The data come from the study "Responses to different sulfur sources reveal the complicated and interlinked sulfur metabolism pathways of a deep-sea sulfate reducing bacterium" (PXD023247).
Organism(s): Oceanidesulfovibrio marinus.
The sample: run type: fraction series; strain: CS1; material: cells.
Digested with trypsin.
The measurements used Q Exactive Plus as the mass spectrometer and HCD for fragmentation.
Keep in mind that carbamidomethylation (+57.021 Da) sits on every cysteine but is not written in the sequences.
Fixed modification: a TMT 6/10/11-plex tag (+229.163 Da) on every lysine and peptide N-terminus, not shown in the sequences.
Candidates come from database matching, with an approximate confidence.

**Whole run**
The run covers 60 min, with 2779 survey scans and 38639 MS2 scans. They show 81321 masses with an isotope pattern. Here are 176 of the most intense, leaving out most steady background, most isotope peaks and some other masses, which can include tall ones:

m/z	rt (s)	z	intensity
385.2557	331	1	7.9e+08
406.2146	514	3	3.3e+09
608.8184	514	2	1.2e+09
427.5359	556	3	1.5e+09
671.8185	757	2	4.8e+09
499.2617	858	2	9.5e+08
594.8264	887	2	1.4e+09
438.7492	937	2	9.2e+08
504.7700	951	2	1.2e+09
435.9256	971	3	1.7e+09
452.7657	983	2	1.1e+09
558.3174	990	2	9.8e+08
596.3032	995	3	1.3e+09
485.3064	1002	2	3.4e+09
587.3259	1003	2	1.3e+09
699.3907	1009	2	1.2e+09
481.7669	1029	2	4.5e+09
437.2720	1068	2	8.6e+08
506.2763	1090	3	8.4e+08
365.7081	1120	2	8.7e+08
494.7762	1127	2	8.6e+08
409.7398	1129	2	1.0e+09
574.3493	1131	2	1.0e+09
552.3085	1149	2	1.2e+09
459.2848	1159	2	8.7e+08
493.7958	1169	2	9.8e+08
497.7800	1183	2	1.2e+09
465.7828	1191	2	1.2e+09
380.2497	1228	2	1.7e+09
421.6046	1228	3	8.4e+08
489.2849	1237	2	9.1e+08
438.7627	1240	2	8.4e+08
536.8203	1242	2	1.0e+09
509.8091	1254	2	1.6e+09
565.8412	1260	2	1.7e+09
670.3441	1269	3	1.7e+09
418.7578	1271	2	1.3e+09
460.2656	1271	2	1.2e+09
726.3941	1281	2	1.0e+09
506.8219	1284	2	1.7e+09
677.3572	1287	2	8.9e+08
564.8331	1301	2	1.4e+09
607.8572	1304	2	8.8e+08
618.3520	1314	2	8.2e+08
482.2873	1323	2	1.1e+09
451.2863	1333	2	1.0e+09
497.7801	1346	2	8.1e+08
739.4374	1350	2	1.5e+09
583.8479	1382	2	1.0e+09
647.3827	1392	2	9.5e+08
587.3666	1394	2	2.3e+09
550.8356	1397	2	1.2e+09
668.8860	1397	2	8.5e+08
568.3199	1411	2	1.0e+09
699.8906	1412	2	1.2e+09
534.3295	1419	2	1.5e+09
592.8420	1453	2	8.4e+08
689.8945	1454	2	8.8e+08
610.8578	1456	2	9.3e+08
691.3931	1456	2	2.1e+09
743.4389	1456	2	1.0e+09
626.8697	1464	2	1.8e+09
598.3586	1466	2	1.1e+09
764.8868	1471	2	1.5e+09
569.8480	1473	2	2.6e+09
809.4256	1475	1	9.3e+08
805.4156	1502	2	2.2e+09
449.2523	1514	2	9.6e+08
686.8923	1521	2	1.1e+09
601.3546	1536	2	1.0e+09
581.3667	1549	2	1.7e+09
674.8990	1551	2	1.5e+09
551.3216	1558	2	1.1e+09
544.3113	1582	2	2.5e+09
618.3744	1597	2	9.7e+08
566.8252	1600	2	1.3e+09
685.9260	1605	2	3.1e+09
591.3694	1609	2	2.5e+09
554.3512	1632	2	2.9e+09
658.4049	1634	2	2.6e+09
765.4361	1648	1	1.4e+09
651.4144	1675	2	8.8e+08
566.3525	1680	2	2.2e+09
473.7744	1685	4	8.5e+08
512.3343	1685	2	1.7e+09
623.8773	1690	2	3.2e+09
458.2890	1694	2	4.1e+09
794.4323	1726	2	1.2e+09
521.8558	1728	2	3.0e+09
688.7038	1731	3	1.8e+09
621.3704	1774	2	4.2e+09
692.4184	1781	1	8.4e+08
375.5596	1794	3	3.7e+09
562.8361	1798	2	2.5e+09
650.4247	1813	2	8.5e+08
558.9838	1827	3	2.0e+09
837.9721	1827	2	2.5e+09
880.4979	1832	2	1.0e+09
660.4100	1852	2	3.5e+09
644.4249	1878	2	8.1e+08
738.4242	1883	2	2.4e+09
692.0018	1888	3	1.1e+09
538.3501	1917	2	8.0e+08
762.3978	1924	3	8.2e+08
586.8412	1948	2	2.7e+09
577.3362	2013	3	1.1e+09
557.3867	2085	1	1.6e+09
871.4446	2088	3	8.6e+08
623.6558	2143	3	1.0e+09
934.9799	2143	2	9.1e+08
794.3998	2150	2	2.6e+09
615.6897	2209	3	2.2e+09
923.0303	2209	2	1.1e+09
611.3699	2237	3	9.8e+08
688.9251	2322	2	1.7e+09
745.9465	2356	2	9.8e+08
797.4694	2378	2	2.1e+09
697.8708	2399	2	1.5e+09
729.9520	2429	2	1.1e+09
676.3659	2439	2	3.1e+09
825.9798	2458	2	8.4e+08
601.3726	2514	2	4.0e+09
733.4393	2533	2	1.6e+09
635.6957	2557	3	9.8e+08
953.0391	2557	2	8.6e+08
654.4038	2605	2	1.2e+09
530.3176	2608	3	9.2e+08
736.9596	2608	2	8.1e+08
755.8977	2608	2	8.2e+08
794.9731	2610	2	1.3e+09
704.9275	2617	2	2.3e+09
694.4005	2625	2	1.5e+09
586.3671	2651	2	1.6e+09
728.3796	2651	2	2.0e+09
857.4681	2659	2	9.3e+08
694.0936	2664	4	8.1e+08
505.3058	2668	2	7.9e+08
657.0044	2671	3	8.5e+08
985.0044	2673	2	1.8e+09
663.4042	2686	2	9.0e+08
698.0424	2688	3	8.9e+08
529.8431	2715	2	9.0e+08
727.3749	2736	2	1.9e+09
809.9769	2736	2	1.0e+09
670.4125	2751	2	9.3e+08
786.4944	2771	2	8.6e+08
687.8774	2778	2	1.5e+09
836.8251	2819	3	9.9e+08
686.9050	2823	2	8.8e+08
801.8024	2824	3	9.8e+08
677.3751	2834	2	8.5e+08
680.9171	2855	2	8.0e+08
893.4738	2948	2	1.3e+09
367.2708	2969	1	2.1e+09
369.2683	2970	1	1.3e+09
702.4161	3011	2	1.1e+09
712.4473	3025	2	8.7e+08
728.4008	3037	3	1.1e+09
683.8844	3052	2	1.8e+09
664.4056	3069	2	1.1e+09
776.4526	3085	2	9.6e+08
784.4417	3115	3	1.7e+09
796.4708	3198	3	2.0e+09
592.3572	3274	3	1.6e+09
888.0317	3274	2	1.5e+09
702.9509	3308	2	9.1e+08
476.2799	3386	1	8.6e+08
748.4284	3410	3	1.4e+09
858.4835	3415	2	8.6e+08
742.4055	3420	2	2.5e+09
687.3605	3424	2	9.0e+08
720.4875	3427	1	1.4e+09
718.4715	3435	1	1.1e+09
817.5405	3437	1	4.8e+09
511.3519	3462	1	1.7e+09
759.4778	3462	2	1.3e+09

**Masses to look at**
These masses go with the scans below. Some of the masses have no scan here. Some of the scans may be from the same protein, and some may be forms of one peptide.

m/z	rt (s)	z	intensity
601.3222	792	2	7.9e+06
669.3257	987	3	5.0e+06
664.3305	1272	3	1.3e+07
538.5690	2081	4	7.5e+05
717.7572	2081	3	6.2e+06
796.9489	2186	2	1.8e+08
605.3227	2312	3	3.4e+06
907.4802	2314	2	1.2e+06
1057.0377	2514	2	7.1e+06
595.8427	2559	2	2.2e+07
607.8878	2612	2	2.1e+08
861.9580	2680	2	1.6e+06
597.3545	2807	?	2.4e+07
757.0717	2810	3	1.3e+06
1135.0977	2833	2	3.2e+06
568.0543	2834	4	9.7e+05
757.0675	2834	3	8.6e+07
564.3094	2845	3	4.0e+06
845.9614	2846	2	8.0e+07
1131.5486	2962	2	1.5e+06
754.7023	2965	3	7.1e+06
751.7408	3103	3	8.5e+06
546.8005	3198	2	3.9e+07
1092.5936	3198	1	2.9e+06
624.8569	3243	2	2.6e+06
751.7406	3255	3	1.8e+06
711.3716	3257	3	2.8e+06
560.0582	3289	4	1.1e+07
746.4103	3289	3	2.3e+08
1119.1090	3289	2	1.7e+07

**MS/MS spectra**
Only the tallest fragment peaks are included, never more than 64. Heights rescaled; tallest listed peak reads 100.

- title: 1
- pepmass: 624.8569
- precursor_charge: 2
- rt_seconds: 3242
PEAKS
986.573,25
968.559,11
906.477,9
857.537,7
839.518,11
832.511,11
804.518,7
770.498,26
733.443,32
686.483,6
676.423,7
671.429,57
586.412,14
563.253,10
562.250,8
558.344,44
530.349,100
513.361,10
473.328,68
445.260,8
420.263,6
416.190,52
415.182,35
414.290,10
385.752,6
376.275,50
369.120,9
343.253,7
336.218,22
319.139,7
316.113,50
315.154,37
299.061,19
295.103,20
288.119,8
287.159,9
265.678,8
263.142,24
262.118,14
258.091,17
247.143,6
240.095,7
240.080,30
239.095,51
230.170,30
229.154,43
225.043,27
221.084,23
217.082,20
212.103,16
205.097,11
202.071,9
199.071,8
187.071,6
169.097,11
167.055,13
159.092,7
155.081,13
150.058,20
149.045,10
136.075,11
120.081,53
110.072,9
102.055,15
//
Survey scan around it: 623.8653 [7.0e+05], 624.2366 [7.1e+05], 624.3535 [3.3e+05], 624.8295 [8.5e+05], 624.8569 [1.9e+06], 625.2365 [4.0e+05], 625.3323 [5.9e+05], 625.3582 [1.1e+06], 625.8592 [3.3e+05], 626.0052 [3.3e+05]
Assignments: y1 = 150.058, y2 = 263.142, b2 = 445.260, b3 = 558.344, b4 = 671.429, b5 = 770.498, b6 = 857.537, b7 = 986.573, b6-H2O = 839.518, b7-H2O = 968.559, a3 = 530.349, imm. E = 102.055, intact tag = 230.170
ID: SQLLVSELM (confidence 99%)
From: Ribonuclease II (DQK91_04835, A0A6P1ZNT8)

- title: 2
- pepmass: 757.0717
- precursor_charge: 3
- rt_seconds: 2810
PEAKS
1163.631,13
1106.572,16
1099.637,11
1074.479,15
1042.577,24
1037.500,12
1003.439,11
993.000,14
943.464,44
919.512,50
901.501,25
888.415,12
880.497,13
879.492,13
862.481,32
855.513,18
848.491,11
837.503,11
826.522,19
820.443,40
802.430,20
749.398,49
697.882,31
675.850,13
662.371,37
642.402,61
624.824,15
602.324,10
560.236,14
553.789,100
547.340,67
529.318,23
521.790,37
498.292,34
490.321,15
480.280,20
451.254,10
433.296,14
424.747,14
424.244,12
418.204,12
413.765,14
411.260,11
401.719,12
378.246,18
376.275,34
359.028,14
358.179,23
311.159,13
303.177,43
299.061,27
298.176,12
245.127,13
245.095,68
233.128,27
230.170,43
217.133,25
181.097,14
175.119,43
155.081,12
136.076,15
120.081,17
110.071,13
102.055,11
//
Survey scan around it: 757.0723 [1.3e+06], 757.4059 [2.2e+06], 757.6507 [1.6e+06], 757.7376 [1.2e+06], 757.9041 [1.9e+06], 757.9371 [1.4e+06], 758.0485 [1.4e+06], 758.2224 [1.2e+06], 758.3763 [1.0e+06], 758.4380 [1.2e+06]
Assignments: y1 = 376.275, y2 = 433.296, y3 = 490.321, y4 = 547.340, y6 = 749.398, y7 = 862.481, y9 = 1106.572, y9(2+) = 553.789, y11(2+) = 675.850, b4 = 662.371, b6 = 820.443, b7 = 919.512, b9 = 1163.631, y9-CH4SO = 1042.577, y9-CH4SO(2+) = 521.790, b6-H2O = 802.430, b7-CH4SO = 855.513, b7-H2O = 901.501, b9-CH4SO = 1099.637, internal TVP = 298.176, internal PM(ox)L = 358.179, internal PM(ox)LSD = 560.236, imm. F = 120.081, intact tag = 230.170
ID: M(ox)ITAGTVPFPM(ox)LSDGGGK (confidence 99%)
From: Alkyl hydroperoxide reductase C (DQK91_16965, A0A6P1ZCI2)

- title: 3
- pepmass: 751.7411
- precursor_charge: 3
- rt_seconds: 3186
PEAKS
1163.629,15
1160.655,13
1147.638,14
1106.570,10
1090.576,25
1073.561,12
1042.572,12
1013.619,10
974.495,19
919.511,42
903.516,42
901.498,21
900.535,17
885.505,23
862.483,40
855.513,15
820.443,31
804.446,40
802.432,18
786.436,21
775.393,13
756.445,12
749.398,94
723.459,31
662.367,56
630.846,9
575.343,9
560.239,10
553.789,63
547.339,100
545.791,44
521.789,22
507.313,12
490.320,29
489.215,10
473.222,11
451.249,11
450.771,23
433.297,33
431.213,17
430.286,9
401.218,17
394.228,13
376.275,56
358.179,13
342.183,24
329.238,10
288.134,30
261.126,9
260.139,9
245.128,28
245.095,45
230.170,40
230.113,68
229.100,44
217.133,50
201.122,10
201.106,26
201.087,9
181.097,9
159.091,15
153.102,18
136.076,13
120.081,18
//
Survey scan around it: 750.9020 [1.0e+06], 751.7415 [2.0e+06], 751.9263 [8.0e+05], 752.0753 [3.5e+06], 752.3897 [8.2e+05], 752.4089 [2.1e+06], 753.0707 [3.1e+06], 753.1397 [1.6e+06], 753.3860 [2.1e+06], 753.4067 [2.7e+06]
Compared with scan 2, the neutral mass is about 15.99 Da lighter. Recurring here: that scan's y1, y2, y3, y4, y6, y7, y9 and y9(2+). Shifted by that mass: scan 2's b6 to 804.446, b7 to 903.516, b9 to 1147.638.
Assignments: y1 = 376.275, y2 = 433.297, y3 = 490.320, y4 = 547.339, y5 = 662.367, y6 = 749.398, y7 = 862.483, y9 = 1106.570, y9(2+) = 553.789, b3 = 575.343, b6 = 804.446, b7 = 903.516, b9 = 1147.638, y9-CH4SO = 1042.572, y9-CH4SO(2+) = 521.789, b6-H2O = 786.436, b7-H2O = 885.505, internal TAG = 230.113, internal PFP = 342.183, internal PM(ox)L = 358.179, internal PFPM(ox) = 489.215, internal PM(ox)LSD = 560.239, imm. F = 120.081, intact tag = 230.170
ID: MITAGTVPFPM(ox)LSDGGGK (confidence 60%); alternatively M(ox)ITAGTVPFPMLSDGGGK (confidence 35%)
Too few site-determining ions to place the modification firmly.
From: Alkyl hydroperoxide reductase C (DQK91_16965, A0A6P1ZCI2)

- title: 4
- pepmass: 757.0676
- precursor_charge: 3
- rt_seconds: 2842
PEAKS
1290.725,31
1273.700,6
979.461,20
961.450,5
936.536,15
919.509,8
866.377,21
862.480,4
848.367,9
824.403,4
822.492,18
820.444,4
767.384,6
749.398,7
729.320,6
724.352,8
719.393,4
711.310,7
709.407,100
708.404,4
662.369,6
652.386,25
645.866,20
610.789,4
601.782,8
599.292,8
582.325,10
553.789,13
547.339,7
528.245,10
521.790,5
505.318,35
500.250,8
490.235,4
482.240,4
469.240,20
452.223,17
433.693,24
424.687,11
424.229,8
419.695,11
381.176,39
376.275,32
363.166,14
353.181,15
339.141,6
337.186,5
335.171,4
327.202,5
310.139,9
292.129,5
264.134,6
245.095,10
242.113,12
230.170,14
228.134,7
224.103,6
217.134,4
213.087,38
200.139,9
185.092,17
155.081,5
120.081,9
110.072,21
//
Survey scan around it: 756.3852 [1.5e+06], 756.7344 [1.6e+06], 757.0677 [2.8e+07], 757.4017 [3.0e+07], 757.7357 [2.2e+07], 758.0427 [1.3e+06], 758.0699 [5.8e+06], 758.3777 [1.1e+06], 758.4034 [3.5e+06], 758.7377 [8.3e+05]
The same precursor as scan 2. Shared peaks include that scan's b4, b6, b7, y1, y4, y6, y7 and y9(2+).
Assignments: y1 = 376.275, y4 = 547.339, y6 = 749.398, y7 = 862.480, y9(2+) = 553.789, b4 = 662.369, b5 = 719.393, b6 = 820.444, b7 = 919.509, y9-CH4SO(2+) = 521.790, imm. F = 120.081, intact tag = 230.170
ID: M(ox)ITAGTVPFPM(ox)LSDGGGK (confidence 90%)
From: Alkyl hydroperoxide reductase C (DQK91_16965, A0A6P1ZCI2)

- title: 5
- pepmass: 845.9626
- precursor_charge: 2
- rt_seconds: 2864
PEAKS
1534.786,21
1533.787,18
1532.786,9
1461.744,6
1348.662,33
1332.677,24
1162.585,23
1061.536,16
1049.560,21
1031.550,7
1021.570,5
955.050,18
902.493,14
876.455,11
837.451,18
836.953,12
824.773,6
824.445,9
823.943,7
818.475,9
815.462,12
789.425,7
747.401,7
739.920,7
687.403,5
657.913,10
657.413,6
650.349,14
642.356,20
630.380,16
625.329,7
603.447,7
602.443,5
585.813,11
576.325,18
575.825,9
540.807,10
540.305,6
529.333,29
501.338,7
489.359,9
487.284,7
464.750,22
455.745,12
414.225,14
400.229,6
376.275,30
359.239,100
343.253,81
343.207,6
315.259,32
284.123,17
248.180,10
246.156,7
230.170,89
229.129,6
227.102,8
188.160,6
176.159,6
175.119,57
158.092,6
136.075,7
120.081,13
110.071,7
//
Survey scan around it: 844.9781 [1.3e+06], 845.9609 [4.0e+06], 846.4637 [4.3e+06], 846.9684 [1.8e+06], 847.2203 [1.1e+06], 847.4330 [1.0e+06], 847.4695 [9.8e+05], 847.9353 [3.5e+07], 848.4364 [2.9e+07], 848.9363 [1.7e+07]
Assignments: y1 = 175.119, y2 = 246.156, y3 = 359.239, y6 = 642.356, y7 = 789.425, y8 = 876.455, y10 = 1061.536, y11 = 1162.585, y12 = 1348.662, b1 = 343.253, b2 = 529.333, b3 = 630.380, b4 = 687.403, b5 = 815.462, b6 = 902.493, b7 = 1049.560, b10 = 1332.677, y1-NH3 = 158.092, y2-NH3 = 229.129, y6-NH3 = 625.329, b7-H2O = 1031.550, a1 = 315.259, a2 = 501.338, a7 = 1021.570, precursor-H2O(2+) = 836.953, precursor-NH3(2+) = 837.451, internal PAD = 284.123, imm. F = 120.081, intact tag = 230.170
ID: LWTGQSFPADLAR (confidence 99%)
From: Shikimate dehydrogenase (NADP(+)) (aroE, A0ABX6NK50)

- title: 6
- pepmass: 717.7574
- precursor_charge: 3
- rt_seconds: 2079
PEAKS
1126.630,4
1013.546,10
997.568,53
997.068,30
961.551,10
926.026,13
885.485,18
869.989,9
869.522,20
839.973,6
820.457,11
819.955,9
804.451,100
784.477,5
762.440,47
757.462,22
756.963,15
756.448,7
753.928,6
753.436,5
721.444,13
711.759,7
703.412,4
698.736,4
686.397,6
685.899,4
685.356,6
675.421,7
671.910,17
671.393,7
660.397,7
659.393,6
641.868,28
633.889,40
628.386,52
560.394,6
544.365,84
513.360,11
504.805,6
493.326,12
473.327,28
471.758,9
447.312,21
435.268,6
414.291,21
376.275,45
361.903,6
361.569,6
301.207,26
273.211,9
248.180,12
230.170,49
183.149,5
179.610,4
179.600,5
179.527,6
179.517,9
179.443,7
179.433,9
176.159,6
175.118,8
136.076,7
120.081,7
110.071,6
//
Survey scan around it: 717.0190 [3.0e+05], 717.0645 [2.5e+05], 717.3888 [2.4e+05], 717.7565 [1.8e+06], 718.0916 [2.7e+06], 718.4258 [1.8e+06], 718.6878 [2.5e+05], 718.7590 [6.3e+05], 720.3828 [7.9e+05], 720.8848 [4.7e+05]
Assignments: y1 = 376.275, y2 = 473.327, y3 = 544.365, y4 = 659.393, y6 = 869.522, y6(2+) = 435.268, y10(2+) = 633.889, y12(2+) = 762.440, y13(2+) = 819.955, y15(2+) = 926.026, b1 = 301.207, b2 = 414.291, b3 = 513.360, b4 = 628.386, b5 = 756.448, b6 = 885.485, b8 = 1013.546, b9 = 1126.630, b10(2+) = 641.868, b13(2+) = 804.451, b14(2+) = 839.973, y7-NH3(2+) = 504.805, y12-H2O(2+) = 753.436, y12-NH3(2+) = 753.928, a1 = 273.211, precursor-H2O(3+) = 711.759, intact tag = 230.170, y13(2+) iso1 = 820.457
ID: ALVDQEGAIRPIDAPK (confidence 99%)
From: Uncharacterized protein (DQK91_03240, A0A6P1ZKS8)

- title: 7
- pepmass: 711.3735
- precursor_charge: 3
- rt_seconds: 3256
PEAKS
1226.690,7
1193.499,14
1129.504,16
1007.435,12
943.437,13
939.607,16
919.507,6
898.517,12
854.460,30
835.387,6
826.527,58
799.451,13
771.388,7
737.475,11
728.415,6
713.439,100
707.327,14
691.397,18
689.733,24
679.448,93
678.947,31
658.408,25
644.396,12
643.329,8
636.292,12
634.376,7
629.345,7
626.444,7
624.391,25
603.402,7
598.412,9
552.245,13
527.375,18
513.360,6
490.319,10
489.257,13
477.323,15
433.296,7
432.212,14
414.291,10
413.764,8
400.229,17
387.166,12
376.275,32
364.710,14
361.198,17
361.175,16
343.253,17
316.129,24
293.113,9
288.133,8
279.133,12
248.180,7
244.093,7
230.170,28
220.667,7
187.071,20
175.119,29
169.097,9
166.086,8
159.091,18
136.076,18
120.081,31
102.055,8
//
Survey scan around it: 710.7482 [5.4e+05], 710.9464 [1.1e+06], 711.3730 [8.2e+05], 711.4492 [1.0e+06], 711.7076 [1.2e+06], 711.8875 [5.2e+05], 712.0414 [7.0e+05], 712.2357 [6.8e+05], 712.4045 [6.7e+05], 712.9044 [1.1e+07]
Assignments: y1 = 175.119, y2 = 361.198, y3 = 489.257, y4 = 636.292, y5 = 707.327, y6 = 835.387, y8 = 1007.435, y10 = 1193.499, b1 = 343.253, b2 = 414.291, b3 = 527.375, b4 = 598.412, b5 = 713.439, b6 = 826.527, b7 = 939.607, y5-CH4SO = 643.329, y6-CH4SO = 771.388, y8-CH4SO = 943.437, y10-CH4SO = 1129.504, internal GEG = 244.093, imm. E = 102.055, imm. W = 159.091, intact tag = 230.170
ID: IAIADLLGEGDQAM(ox)QWR (confidence 99%)
From: Uncharacterized protein (DQK91_07750, A0A6P1ZH29)

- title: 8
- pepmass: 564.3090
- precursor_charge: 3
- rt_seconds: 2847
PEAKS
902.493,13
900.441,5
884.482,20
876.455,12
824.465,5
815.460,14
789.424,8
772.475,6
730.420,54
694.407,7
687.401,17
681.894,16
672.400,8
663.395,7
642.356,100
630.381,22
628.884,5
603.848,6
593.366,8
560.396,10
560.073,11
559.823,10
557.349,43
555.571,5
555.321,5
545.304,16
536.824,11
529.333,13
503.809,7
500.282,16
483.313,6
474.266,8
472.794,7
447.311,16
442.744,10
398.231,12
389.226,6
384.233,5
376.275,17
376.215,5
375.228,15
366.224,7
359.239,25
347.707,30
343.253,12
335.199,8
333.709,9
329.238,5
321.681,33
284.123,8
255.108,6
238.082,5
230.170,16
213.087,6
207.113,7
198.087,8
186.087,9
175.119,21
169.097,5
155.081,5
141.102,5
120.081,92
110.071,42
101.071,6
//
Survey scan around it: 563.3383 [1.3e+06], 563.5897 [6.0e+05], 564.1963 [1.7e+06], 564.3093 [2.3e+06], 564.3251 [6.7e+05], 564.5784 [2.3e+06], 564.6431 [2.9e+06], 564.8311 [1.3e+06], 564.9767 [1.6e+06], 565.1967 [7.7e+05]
Same neutral mass as scan 5, at another charge and at about the same time. The peaks in common include scan 5's b4, b5, b6, y1, y3, y6, y7 and y8.
Assignments: y1 = 175.119, y3 = 359.239, y4 = 474.266, y5 = 545.304, y6 = 642.356, y6(2+) = 321.681, y7 = 789.424, y8 = 876.455, b1 = 343.253, b2 = 529.333, b3 = 630.381, b4 = 687.401, b5 = 815.460, b6 = 902.493, b6-H2O = 884.482, internal PA-CO = 141.102, internal PA = 169.097, internal GQ = 186.087, internal PAD = 284.123, imm. Q = 101.071, imm. F = 120.081, intact tag = 230.170
ID: LWTGQSFPADLAR (confidence 99%)
From: Shikimate dehydrogenase (NADP(+)) (aroE, A0ABX6NK50)

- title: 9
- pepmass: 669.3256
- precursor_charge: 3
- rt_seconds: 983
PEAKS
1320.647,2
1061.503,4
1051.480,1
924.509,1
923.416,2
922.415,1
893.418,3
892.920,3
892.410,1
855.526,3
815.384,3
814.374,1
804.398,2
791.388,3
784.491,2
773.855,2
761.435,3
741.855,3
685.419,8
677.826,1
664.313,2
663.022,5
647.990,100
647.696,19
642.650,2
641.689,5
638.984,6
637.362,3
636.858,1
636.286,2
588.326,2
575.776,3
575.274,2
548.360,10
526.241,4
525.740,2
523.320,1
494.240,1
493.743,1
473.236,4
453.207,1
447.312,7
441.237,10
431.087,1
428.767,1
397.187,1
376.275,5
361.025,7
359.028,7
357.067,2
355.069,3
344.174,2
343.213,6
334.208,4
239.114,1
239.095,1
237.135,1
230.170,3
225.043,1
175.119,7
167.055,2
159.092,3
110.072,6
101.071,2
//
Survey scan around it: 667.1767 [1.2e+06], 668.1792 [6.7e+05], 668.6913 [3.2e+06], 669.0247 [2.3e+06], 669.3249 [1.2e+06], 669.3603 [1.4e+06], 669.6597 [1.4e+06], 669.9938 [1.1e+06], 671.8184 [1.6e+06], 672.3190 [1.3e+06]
Assignments: y1 = 175.119, y4 = 588.326, y6 = 804.398, y8 = 1061.503, y13(2+) = 815.384, b6(2+) = 473.236, b11(2+) = 773.855, y2-NH3 = 344.174, precursor-CH4SO(3+) = 647.990, imm. Q = 101.071, imm. W = 159.092, intact tag = 230.170
ID: M(ox)ARPEDQESEQVWR (confidence 90%)
From: Ribonuclease II (DQK91_04835, A0A6P1ZNT8)
Probably co-isolated: DGSM(ox)TGQQVAVHTAK, 3+, precursor 668.69. Ions: y1 = 376.275, y2 = 447.312, y3 = 548.360, b4 = 636.286, y4 = 685.419, y5 = 784.491, y6 = 855.526, b7 = 922.415

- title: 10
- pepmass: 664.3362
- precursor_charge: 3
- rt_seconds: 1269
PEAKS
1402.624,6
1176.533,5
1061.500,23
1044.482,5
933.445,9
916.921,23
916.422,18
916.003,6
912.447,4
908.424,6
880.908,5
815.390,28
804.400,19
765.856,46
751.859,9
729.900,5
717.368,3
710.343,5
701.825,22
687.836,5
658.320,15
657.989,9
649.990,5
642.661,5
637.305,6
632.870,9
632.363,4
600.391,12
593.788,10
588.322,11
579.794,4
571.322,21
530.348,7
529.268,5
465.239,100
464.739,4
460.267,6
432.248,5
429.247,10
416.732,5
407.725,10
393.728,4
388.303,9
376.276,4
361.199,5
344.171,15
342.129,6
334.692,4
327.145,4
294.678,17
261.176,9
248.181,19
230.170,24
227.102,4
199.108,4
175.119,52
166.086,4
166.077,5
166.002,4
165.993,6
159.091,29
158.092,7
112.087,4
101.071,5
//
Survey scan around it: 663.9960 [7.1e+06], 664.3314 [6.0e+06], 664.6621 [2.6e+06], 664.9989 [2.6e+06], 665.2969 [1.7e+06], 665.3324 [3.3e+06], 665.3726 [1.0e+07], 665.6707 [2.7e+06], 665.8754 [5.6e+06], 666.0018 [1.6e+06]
Assignments: y1 = 175.119, y2 = 361.199, y3 = 460.267, y4 = 588.322, y5 = 717.368, y6 = 804.400, y7 = 933.445, y8 = 1061.500, y9 = 1176.533, b2 = 432.248, b3(2+) = 294.678, b5(2+) = 407.725, b6(2+) = 465.239, b7(2+) = 529.268, b8(2+) = 593.788, b9(2+) = 637.305, b10(2+) = 701.825, b11(2+) = 765.856, b12(2+) = 815.390, b13(2+) = 908.424, y1-NH3 = 158.092, y2-NH3 = 344.171, y7-NH3 = 916.422, y8-NH3 = 1044.482, b3-NH3 = 571.322, b4-NH3(2+) = 334.692, b6-NH3 = 912.447, precursor-H2O(3+) = 657.989, precursor-NH3(3+) = 658.320, internal PE-CO = 199.108, internal PE = 227.102, internal PED = 342.129, imm. Q = 101.071, imm. R-NH3 = 112.087, imm. W = 159.091, intact tag = 230.170
ID: MARPEDQESEQVWR via the M+1 peak (confidence 90%)
From: Ribonuclease II (DQK91_04835, A0A6P1ZNT8)

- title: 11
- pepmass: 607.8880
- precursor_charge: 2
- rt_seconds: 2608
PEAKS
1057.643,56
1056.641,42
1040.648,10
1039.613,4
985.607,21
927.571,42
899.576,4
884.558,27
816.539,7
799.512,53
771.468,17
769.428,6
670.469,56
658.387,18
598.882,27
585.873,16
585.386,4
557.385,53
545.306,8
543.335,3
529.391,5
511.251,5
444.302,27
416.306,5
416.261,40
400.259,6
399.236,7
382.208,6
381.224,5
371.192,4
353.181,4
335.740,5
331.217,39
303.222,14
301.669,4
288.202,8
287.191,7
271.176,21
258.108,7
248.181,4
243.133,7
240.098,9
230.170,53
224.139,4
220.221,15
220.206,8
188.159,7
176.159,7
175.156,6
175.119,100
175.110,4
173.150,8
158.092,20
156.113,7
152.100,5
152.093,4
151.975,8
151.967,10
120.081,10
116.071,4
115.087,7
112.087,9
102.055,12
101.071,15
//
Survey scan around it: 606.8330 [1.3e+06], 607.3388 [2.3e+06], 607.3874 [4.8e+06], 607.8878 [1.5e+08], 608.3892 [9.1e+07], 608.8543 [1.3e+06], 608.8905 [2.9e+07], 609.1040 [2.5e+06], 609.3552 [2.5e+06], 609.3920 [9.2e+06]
Assignments: y1 = 175.119, y2 = 288.202, y3 = 416.261, y4 = 545.306, y5 = 658.387, y6 = 771.468, y7 = 884.558, b1 = 331.217, b2 = 444.302, b3 = 557.385, b4 = 670.469, b5 = 799.512, b6 = 927.571, b7 = 1040.648, y1-NH3 = 158.092, y2-NH3 = 271.176, y3-NH3 = 399.236, a1 = 303.222, a2 = 416.306, a3 = 529.391, a6 = 899.576, precursor-H2O(2+) = 598.882, internal EQ-H2O = 240.098, internal LE = 243.133, internal EQ = 258.108, internal LEQ-H2O = 353.181, internal LEQ = 371.192, imm. Q = 101.071, imm. E = 102.055, imm. R-NH3 = 112.087, intact tag = 230.170
ID: TLLLEQLR (confidence 99%)
From: Shikimate dehydrogenase (NADP(+)) (aroE, A0ABX6NK50)

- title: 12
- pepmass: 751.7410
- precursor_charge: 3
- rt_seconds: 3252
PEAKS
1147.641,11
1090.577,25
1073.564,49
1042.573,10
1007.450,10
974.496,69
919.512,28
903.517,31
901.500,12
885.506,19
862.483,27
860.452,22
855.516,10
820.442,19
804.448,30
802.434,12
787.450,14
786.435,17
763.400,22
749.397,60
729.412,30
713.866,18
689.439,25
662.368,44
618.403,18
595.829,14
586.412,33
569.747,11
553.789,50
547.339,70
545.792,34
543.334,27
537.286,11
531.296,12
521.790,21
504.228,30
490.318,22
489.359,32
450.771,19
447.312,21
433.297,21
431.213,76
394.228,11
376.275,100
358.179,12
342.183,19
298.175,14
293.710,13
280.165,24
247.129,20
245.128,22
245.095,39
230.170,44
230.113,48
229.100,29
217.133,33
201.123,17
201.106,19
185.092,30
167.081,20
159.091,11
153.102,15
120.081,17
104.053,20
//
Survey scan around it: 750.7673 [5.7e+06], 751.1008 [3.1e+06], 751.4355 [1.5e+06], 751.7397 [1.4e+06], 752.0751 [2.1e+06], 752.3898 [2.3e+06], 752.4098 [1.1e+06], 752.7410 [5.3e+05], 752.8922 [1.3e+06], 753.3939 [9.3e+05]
Relative to scan 4, this peptide measures about 15.98 Da lighter. Recurring here: scan 4's b4, b6, b7, y1, y4, y6 and y7. Moved by the same mass, divided by the ion's charge: that scan's y9(2+) to 545.792.
Assignments: y1 = 376.275, y2 = 433.297, y3 = 490.318, y4 = 547.339, y6 = 749.397, y7 = 862.483, y9 = 1090.577, y9(2+) = 545.792, b4 = 662.368, b6 = 820.442, b7 = 919.512, b6-H2O = 802.434, b7-CH4SO = 855.516, b7-H2O = 901.500, internal TAG = 230.113, internal TVP-H2O = 280.165, internal TVP = 298.175, internal PFP = 342.183, imm. M = 104.053, imm. F = 120.081, intact tag = 230.170
ID: M(ox)ITAGTVPFPMLSDGGGK (confidence 75%); alternatively MITAGTVPFPM(ox)LSDGGGK (confidence 25%)
Too few site-determining ions to place the modification firmly.
From: Alkyl hydroperoxide reductase C (DQK91_16965, A0A6P1ZCI2)

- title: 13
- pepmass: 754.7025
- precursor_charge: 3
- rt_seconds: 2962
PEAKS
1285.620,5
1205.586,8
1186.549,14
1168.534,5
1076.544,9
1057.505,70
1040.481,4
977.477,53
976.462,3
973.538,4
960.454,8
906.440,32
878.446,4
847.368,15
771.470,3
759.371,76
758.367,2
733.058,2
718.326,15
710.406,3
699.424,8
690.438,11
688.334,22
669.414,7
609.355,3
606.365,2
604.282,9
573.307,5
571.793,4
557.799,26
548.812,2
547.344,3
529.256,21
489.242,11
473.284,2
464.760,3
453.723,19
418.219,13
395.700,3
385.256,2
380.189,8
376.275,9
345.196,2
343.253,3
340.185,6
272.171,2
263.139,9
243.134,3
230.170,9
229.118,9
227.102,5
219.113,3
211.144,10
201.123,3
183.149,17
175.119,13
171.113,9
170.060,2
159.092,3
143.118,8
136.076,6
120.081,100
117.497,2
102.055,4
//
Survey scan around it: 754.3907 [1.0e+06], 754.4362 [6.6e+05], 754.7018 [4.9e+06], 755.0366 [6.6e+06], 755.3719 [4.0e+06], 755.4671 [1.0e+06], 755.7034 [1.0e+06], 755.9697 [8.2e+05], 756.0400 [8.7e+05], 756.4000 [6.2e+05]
Assignments: y1 = 175.119, y3 = 418.219, y5 = 604.282, y6 = 718.326, y7 = 847.368, y8 = 960.454, y9 = 1057.505, y9(2+) = 529.256, y10 = 1186.549, y11 = 1285.620, b1 = 345.196, b3 = 573.307, b4 = 688.334, b5 = 759.371, b6 = 906.440, b7 = 977.477, b8 = 1076.544, b9 = 1205.586, y9-NH3 = 1040.481, y10-H2O = 1168.534, a6 = 878.446, internal AV-CO = 143.118, internal AV = 171.113, internal PL-CO = 183.149, internal LD-CO = 201.123, internal PL = 211.144, internal AF = 219.113, internal EP = 227.102, internal LD = 229.118, internal LE = 243.134, internal EPL = 340.185, imm. E = 102.055, imm. F = 120.081, imm. W = 159.092, intact tag = 230.170
ID: DLDDAFAVEPLENGEGWR (confidence 99%)
From: Ribonuclease II (DQK91_04835, A0A6P1ZNT8)

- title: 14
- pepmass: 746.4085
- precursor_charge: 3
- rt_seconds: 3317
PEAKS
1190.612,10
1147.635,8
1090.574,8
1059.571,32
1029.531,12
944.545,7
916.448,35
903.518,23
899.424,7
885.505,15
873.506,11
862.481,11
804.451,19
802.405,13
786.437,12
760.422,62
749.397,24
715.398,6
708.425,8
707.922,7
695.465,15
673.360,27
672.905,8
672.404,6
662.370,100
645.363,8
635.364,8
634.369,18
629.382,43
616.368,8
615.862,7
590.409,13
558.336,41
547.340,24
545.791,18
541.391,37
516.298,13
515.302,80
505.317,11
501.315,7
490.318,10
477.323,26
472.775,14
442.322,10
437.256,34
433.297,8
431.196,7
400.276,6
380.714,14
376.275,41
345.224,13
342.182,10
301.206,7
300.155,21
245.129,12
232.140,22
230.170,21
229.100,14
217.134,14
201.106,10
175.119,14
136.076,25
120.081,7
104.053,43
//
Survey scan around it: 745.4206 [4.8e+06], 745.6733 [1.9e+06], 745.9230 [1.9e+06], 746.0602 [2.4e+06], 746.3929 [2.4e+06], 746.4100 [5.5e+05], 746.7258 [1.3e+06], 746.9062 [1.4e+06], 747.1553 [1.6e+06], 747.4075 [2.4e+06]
Compared with scan 4, the neutral mass is about 31.98 Da lighter. Recurring here: scan 4's y1, y4, y6 and y7.
Assignments: y1 = 376.275, y2 = 433.297, y3 = 490.318, y4 = 547.340, y5 = 662.370, y6 = 749.397, y7 = 862.481, y9 = 1090.574, y9(2+) = 545.791, b6 = 804.451, b7 = 903.518, b9 = 1147.635, b6-H2O = 786.437, b7-H2O = 885.505, internal PFP = 342.182, imm. M = 104.053, imm. F = 120.081, intact tag = 230.170
ID: MITAGTVPFPMLSDGGGK (confidence 99%)
From: Alkyl hydroperoxide reductase C (DQK91_16965, A0A6P1ZCI2)

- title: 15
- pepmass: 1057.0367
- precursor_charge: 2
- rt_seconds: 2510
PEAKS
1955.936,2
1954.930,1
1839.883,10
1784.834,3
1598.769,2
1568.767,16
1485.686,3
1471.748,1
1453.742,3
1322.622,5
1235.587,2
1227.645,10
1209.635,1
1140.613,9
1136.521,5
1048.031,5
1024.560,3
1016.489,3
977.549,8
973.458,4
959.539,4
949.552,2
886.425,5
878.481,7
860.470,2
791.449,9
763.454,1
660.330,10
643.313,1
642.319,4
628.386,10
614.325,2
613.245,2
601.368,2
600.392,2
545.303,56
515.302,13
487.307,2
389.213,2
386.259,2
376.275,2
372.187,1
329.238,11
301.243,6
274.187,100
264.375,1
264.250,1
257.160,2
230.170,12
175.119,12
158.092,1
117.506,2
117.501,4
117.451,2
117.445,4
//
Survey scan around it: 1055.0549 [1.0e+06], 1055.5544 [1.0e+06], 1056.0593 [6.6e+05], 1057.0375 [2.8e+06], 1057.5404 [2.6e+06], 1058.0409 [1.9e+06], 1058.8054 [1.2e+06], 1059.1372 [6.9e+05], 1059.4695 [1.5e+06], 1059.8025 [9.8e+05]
Assignments: y1 = 175.119, y2 = 274.187, y3 = 389.213, y5 = 545.303, y6 = 660.330, y8 = 886.425, y9 = 973.458, y10 = 1136.521, y11 = 1235.587, y12 = 1322.622, y13 = 1485.686, y14 = 1598.769, y16 = 1784.834, b1 = 329.238, b2 = 386.259, b3 = 515.302, b4 = 628.386, b5 = 791.449, b6 = 878.481, b7 = 977.549, b8 = 1140.613, b9 = 1227.645, b11 = 1453.742, b12 = 1568.767, b15 = 1839.883, y1-NH3 = 158.092, y2-NH3 = 257.160, y3-NH3 = 372.187, y6-H2O = 642.319, b6-H2O = 860.470, b7-H2O = 959.539, b9-H2O = 1209.635, a1 = 301.243, a3 = 487.307, a4 = 600.392, a5 = 763.454, a7 = 949.552, precursor-H2O(2+) = 1048.031, internal PEN(deam)GVD = 613.245, intact tag = 230.170
ID: VGELYSVYSPEN(deam)GVDVR (confidence 99%)
From: Alkyl hydroperoxide reductase C (DQK91_16965, A0A6P1ZCI2)

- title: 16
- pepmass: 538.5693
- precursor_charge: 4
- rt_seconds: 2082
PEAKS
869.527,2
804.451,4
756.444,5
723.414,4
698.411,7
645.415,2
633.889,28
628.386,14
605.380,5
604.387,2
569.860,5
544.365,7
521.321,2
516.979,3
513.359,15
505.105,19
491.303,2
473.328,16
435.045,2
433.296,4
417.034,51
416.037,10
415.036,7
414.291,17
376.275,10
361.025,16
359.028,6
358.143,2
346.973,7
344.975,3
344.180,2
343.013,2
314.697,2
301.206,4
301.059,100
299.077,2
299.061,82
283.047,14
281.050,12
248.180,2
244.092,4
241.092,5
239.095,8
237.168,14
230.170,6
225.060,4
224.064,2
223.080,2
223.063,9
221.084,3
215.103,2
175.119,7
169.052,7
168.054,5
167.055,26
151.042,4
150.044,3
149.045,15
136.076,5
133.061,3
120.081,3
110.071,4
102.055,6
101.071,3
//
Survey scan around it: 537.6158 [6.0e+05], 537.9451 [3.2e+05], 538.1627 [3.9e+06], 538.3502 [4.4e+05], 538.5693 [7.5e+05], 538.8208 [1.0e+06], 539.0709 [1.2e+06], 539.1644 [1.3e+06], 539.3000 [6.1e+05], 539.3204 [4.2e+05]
The same neutral mass as scan 6, in a different charge state and at about the same time. The peaks in common include scan 6's b4, b5, b13(2+), y1, y2, y3, y6 and y10(2+).
Assignments: y1 = 376.275, y2 = 473.328, y2(2+) = 237.168, y3 = 544.365, y6 = 869.527, y8(2+) = 569.860, y9(2+) = 605.380, y10(2+) = 633.889, y11(2+) = 698.411, b1 = 301.206, b2 = 414.291, b3 = 513.359, b4 = 628.386, b5 = 756.444, b13(2+) = 804.451, imm. Q = 101.071, imm. E = 102.055, intact tag = 230.170
ID: ALVDQEGAIRPIDAPK (confidence 99%)
From: Uncharacterized protein (DQK91_03240, A0A6P1ZKS8)

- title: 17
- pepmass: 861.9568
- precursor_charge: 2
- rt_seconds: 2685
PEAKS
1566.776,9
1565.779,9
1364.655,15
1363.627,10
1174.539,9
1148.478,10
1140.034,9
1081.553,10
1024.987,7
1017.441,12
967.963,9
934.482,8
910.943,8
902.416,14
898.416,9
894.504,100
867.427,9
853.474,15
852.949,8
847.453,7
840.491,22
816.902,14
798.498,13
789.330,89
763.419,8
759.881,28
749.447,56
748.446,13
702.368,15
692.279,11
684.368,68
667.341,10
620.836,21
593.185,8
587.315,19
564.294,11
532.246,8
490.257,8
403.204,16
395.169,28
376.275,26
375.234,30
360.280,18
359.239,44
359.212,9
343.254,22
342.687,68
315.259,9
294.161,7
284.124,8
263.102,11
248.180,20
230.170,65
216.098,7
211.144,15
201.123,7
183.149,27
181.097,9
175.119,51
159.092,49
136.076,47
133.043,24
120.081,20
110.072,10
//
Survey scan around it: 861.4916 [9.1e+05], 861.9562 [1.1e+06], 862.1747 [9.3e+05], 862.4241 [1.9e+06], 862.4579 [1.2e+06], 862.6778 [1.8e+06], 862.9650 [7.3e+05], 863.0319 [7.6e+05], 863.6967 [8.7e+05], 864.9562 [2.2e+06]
Compared with scan 5, the neutral mass is about 31.99 Da heavier. The peaks in common include that scan's b1, y1 and y3. Moved by the same mass: that scan's b5 to 847.453, b6 to 934.482, b7 to 1081.553, b10 to 1364.655.
Assignments: y1 = 175.119, y3 = 359.239, b1 = 343.254, b5 = 847.453, b6 = 934.482, b7 = 1081.553, b10 = 1364.655, y12-NH3 = 1363.627, a1 = 315.259, precursor-H2O(2+) = 852.949, imm. F = 120.081, imm. W = 159.092, intact tag = 230.170
ID: LW(diox)TGQSFPADLAR (confidence 85%)
From: Shikimate dehydrogenase (NADP(+)) (aroE, A0ABX6NK50)

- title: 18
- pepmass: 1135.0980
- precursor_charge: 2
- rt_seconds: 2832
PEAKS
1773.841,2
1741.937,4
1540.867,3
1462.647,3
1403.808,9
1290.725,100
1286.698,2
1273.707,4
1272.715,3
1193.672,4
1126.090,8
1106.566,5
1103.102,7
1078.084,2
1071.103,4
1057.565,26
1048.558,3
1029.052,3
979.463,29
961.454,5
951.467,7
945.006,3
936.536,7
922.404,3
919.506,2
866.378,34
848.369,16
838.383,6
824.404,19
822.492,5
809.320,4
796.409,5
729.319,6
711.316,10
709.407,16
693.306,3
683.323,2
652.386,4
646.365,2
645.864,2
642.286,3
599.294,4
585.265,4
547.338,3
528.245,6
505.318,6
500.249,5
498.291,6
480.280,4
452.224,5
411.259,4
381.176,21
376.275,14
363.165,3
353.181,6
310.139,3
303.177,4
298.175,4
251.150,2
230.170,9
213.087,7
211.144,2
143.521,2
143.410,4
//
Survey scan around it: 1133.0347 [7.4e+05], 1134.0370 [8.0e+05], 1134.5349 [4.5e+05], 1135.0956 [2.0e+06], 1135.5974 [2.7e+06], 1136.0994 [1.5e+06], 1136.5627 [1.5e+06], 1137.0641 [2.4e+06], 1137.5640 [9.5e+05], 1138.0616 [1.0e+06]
The same neutral mass as scan 4, in a different charge state and at about the same time. Shared peaks include scan 4's b7, y1 and y4.
Assignments: y1 = 376.275, y4 = 547.338, y9 = 1106.566, b7 = 919.506, y11-CH4SO = 1286.698, precursor-CH4SO(2+) = 1103.102, precursor-H2O(2+) = 1126.090, intact tag = 230.170
ID: M(ox)ITAGTVPFPM(ox)LSDGGGK (confidence 60%)
From: Alkyl hydroperoxide reductase C (DQK91_16965, A0A6P1ZCI2), if the peptide is right

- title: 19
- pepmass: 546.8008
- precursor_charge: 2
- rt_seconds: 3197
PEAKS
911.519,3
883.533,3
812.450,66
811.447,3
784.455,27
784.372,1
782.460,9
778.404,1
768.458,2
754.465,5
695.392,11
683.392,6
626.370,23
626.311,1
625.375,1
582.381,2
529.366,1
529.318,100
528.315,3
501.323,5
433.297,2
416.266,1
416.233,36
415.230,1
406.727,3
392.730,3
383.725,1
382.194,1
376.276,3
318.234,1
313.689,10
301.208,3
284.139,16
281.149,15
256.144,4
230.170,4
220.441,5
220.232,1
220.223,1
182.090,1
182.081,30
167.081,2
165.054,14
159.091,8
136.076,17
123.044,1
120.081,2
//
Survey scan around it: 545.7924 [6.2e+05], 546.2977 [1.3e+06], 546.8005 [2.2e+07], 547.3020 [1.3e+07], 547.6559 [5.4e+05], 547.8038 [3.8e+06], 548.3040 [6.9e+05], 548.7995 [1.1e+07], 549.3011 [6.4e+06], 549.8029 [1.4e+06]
Assignments: y1 = 182.081, y2 = 281.149, b1 = 301.208, b2 = 416.233, b3 = 529.318, b4 = 626.370, b5 = 812.450, b6 = 911.519, a3 = 501.323, a5 = 784.455, internal PW-CO = 256.144, internal PW = 284.139, imm. Y = 136.076, imm. W = 159.091, intact tag = 230.170
ID: ADLPWVY (confidence 99%)
From: Shikimate dehydrogenase (NADP(+)) (aroE, A0ABX6NK50)

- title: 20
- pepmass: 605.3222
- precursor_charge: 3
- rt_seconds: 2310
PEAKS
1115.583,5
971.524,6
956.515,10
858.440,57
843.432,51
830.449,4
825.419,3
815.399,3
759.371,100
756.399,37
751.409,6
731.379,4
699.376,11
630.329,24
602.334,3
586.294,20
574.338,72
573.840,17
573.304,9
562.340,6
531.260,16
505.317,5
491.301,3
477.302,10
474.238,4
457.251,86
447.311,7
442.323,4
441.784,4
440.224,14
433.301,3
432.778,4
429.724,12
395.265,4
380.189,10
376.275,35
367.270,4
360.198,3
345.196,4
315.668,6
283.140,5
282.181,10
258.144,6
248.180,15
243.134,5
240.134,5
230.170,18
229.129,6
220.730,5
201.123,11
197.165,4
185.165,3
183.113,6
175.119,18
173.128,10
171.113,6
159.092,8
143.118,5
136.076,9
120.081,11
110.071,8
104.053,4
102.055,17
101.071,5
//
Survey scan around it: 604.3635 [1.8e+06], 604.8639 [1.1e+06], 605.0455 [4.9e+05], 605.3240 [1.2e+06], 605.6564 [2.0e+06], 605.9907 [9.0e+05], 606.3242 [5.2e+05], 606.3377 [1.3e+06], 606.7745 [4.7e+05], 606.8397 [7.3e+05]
Assignments: y1 = 175.119, y3 = 360.198, y4 = 457.251, y4(2+) = 229.129, y5 = 586.294, y6 = 699.376, y7 = 756.399, y8 = 843.432, y9 = 956.515, b1 = 345.196, b2 = 474.238, b3 = 531.260, b4 = 630.329, b5 = 759.371, b6 = 858.440, b7 = 971.524, b9 = 1115.583, y4-NH3 = 440.224, y8-H2O = 825.419, a4 = 602.334, a5 = 731.379, a6 = 830.449, internal GL-CO = 143.118, internal GL = 171.113, internal LS-CO = 173.128, internal LS-H2O = 183.113, internal LS = 201.123, internal LSG-H2O = 240.134, internal LE = 243.134, internal LSG = 258.144, internal PGQ = 283.140, imm. Q = 101.071, imm. E = 102.055, intact tag = 230.170
ID: DEGVEVLSGLEPGQR (confidence 99%)
From: Efflux RND transporter periplasmic adaptor subunit (DQK91_18555, A0A6P1ZBM2)

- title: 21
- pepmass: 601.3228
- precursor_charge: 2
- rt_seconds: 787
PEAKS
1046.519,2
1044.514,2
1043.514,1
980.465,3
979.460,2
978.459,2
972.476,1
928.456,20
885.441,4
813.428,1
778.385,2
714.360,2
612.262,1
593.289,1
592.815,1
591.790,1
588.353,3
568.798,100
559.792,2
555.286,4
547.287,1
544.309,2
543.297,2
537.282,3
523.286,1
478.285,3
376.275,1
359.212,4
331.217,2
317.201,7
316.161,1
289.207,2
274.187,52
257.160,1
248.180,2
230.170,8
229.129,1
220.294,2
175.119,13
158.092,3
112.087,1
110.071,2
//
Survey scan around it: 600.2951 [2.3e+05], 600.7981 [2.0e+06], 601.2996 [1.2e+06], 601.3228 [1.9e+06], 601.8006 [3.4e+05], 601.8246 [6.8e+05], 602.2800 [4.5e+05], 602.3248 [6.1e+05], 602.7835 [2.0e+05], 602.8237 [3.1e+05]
Relative to scan 15, this peptide measures about 911.43 Da lighter. Recurring here: that scan's y1 and y2. Moved by the same mass: scan 15's b15 to 928.456 (b7 here).
Assignments: y1 = 175.119, y2 = 274.187, y8 = 885.441, b1 = 317.201, b3 = 543.297, b5 = 714.360, b6 = 813.428, b7 = 928.456, y1-NH3 = 158.092, y2-NH3 = 257.160, a1 = 289.207, internal PENGVD = 612.262, imm. R-NH3 = 112.087, intact tag = 230.170
ID: SPENGVDVR (confidence 99%)
From: Alkyl hydroperoxide reductase C (DQK91_16965, A0A6P1ZCI2)

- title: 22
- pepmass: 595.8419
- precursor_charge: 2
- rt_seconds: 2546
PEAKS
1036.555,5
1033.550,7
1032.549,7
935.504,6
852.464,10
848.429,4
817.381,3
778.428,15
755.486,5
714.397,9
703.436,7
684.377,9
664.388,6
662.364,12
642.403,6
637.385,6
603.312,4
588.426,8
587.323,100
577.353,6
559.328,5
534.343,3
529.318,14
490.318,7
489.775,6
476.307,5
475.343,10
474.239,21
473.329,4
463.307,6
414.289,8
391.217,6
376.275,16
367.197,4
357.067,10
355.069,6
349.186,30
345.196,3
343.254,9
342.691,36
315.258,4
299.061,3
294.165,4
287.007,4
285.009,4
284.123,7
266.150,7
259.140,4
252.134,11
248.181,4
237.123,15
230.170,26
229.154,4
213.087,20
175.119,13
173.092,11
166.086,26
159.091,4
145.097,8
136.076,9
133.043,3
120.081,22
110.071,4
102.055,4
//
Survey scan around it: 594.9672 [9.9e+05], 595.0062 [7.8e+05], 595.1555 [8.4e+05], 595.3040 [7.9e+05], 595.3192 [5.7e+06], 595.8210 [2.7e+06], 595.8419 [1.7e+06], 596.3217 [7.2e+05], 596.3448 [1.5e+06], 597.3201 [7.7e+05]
Assignments: y1 = 175.119, y5 = 662.364, y7 = 848.429, b1 = 343.254, b2 = 414.289, b3 = 529.318, b4 = 642.403, b5 = 755.486, y2-NH3 = 259.140, a1 = 315.258, precursor-NH3(2+) = 587.323, imm. C(cam) = 133.043, intact tag = 230.170
ID: LADLLCTR (confidence 80%)
From: Ribonuclease II (DQK91_04835, A0A6P1ZNT8), if the peptide is right

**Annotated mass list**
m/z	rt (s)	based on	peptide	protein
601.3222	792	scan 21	SPENGVDVR	Alkyl hydroperoxide reductase C (A0A6P1ZCI2)
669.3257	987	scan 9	M(ox)ARPEDQESEQVWR	Ribonuclease II (A0A6P1ZNT8)
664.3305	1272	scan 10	MARPEDQESEQVWR via the M+1 peak	Ribonuclease II (A0A6P1ZNT8)
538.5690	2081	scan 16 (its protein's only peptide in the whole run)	ALVDQEGAIRPIDAPK	Uncharacterized protein (A0A6P1ZKS8) (rests on one peptide)
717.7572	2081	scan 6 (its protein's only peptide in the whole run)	ALVDQEGAIRPIDAPK	Uncharacterized protein (A0A6P1ZKS8) (rests on one peptide)
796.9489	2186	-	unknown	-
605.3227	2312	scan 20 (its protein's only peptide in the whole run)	DEGVEVLSGLEPGQR	Efflux RND transporter periplasmic adaptor subunit (A0A6P1ZBM2) (rests on one peptide)
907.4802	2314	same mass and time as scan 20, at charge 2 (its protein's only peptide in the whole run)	DEGVEVLSGLEPGQR	Efflux RND transporter periplasmic adaptor subunit (A0A6P1ZBM2) (rests on one peptide)
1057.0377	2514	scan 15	VGELYSVYSPEN(deam)GVDVR	Alkyl hydroperoxide reductase C (A0A6P1ZCI2)
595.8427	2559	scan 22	LADLLCTR (uncertain)	Ribonuclease II (A0A6P1ZNT8), if the peptide is right
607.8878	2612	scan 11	TLLLEQLR	aroE
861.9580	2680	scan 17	LW(diox)TGQSFPADLAR	aroE
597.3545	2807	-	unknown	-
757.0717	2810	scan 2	M(ox)ITAGTVPFPM(ox)LSDGGGK	Alkyl hydroperoxide reductase C (A0A6P1ZCI2)
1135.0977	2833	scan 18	M(ox)ITAGTVPFPM(ox)LSDGGGK (uncertain)	Alkyl hydroperoxide reductase C (A0A6P1ZCI2), if the peptide is right
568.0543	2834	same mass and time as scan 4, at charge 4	M(ox)ITAGTVPFPM(ox)LSDGGGK	Alkyl hydroperoxide reductase C (A0A6P1ZCI2)
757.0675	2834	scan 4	M(ox)ITAGTVPFPM(ox)LSDGGGK	Alkyl hydroperoxide reductase C (A0A6P1ZCI2)
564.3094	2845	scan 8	LWTGQSFPADLAR	aroE
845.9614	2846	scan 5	LWTGQSFPADLAR	aroE
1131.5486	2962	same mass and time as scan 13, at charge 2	DLDDAFAVEPLENGEGWR	Ribonuclease II (A0A6P1ZNT8)
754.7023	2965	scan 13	DLDDAFAVEPLENGEGWR	Ribonuclease II (A0A6P1ZNT8)
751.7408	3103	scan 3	MITAGTVPFPM(ox)LSDGGGK (site uncertain)	Alkyl hydroperoxide reductase C (A0A6P1ZCI2)
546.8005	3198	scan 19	ADLPWVY	aroE
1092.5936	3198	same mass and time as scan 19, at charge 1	ADLPWVY	aroE
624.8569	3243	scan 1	SQLLVSELM	Ribonuclease II (A0A6P1ZNT8)
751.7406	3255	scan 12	M(ox)ITAGTVPFPMLSDGGGK (site uncertain)	Alkyl hydroperoxide reductase C (A0A6P1ZCI2)
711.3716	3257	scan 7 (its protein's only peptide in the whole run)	IAIADLLGEGDQAM(ox)QWR	Uncharacterized protein (A0A6P1ZH29) (rests on one peptide)
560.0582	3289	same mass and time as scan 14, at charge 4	MITAGTVPFPMLSDGGGK	Alkyl hydroperoxide reductase C (A0A6P1ZCI2)
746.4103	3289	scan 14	MITAGTVPFPMLSDGGGK	Alkyl hydroperoxide reductase C (A0A6P1ZCI2)
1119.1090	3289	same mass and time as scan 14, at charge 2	MITAGTVPFPMLSDGGGK	Alkyl hydroperoxide reductase C (A0A6P1ZCI2)

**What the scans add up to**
- Scans 1, 9, 10 and 13: 3 peptides of Ribonuclease II (DQK91_04835, A0A6P1ZNT8). These scans cover residues 219-232, 317-334 and 492-500 of its 713 residues. Scan 22 may belong here too.
- Scans 2, 3, 4, 12, 14, 15 and 21: 3 peptides of Alkyl hydroperoxide reductase C (DQK91_16965, A0A6P1ZCI2). These scans cover residues 128-162 of its 241 residues. Scan 18 may belong here too.
- Scans 5, 8, 11, 17 and 19: 3 peptides of Shikimate dehydrogenase (NADP(+)) (aroE, A0ABX6NK50). These scans cover residues 38-44 and 258-278 of its 279 residues.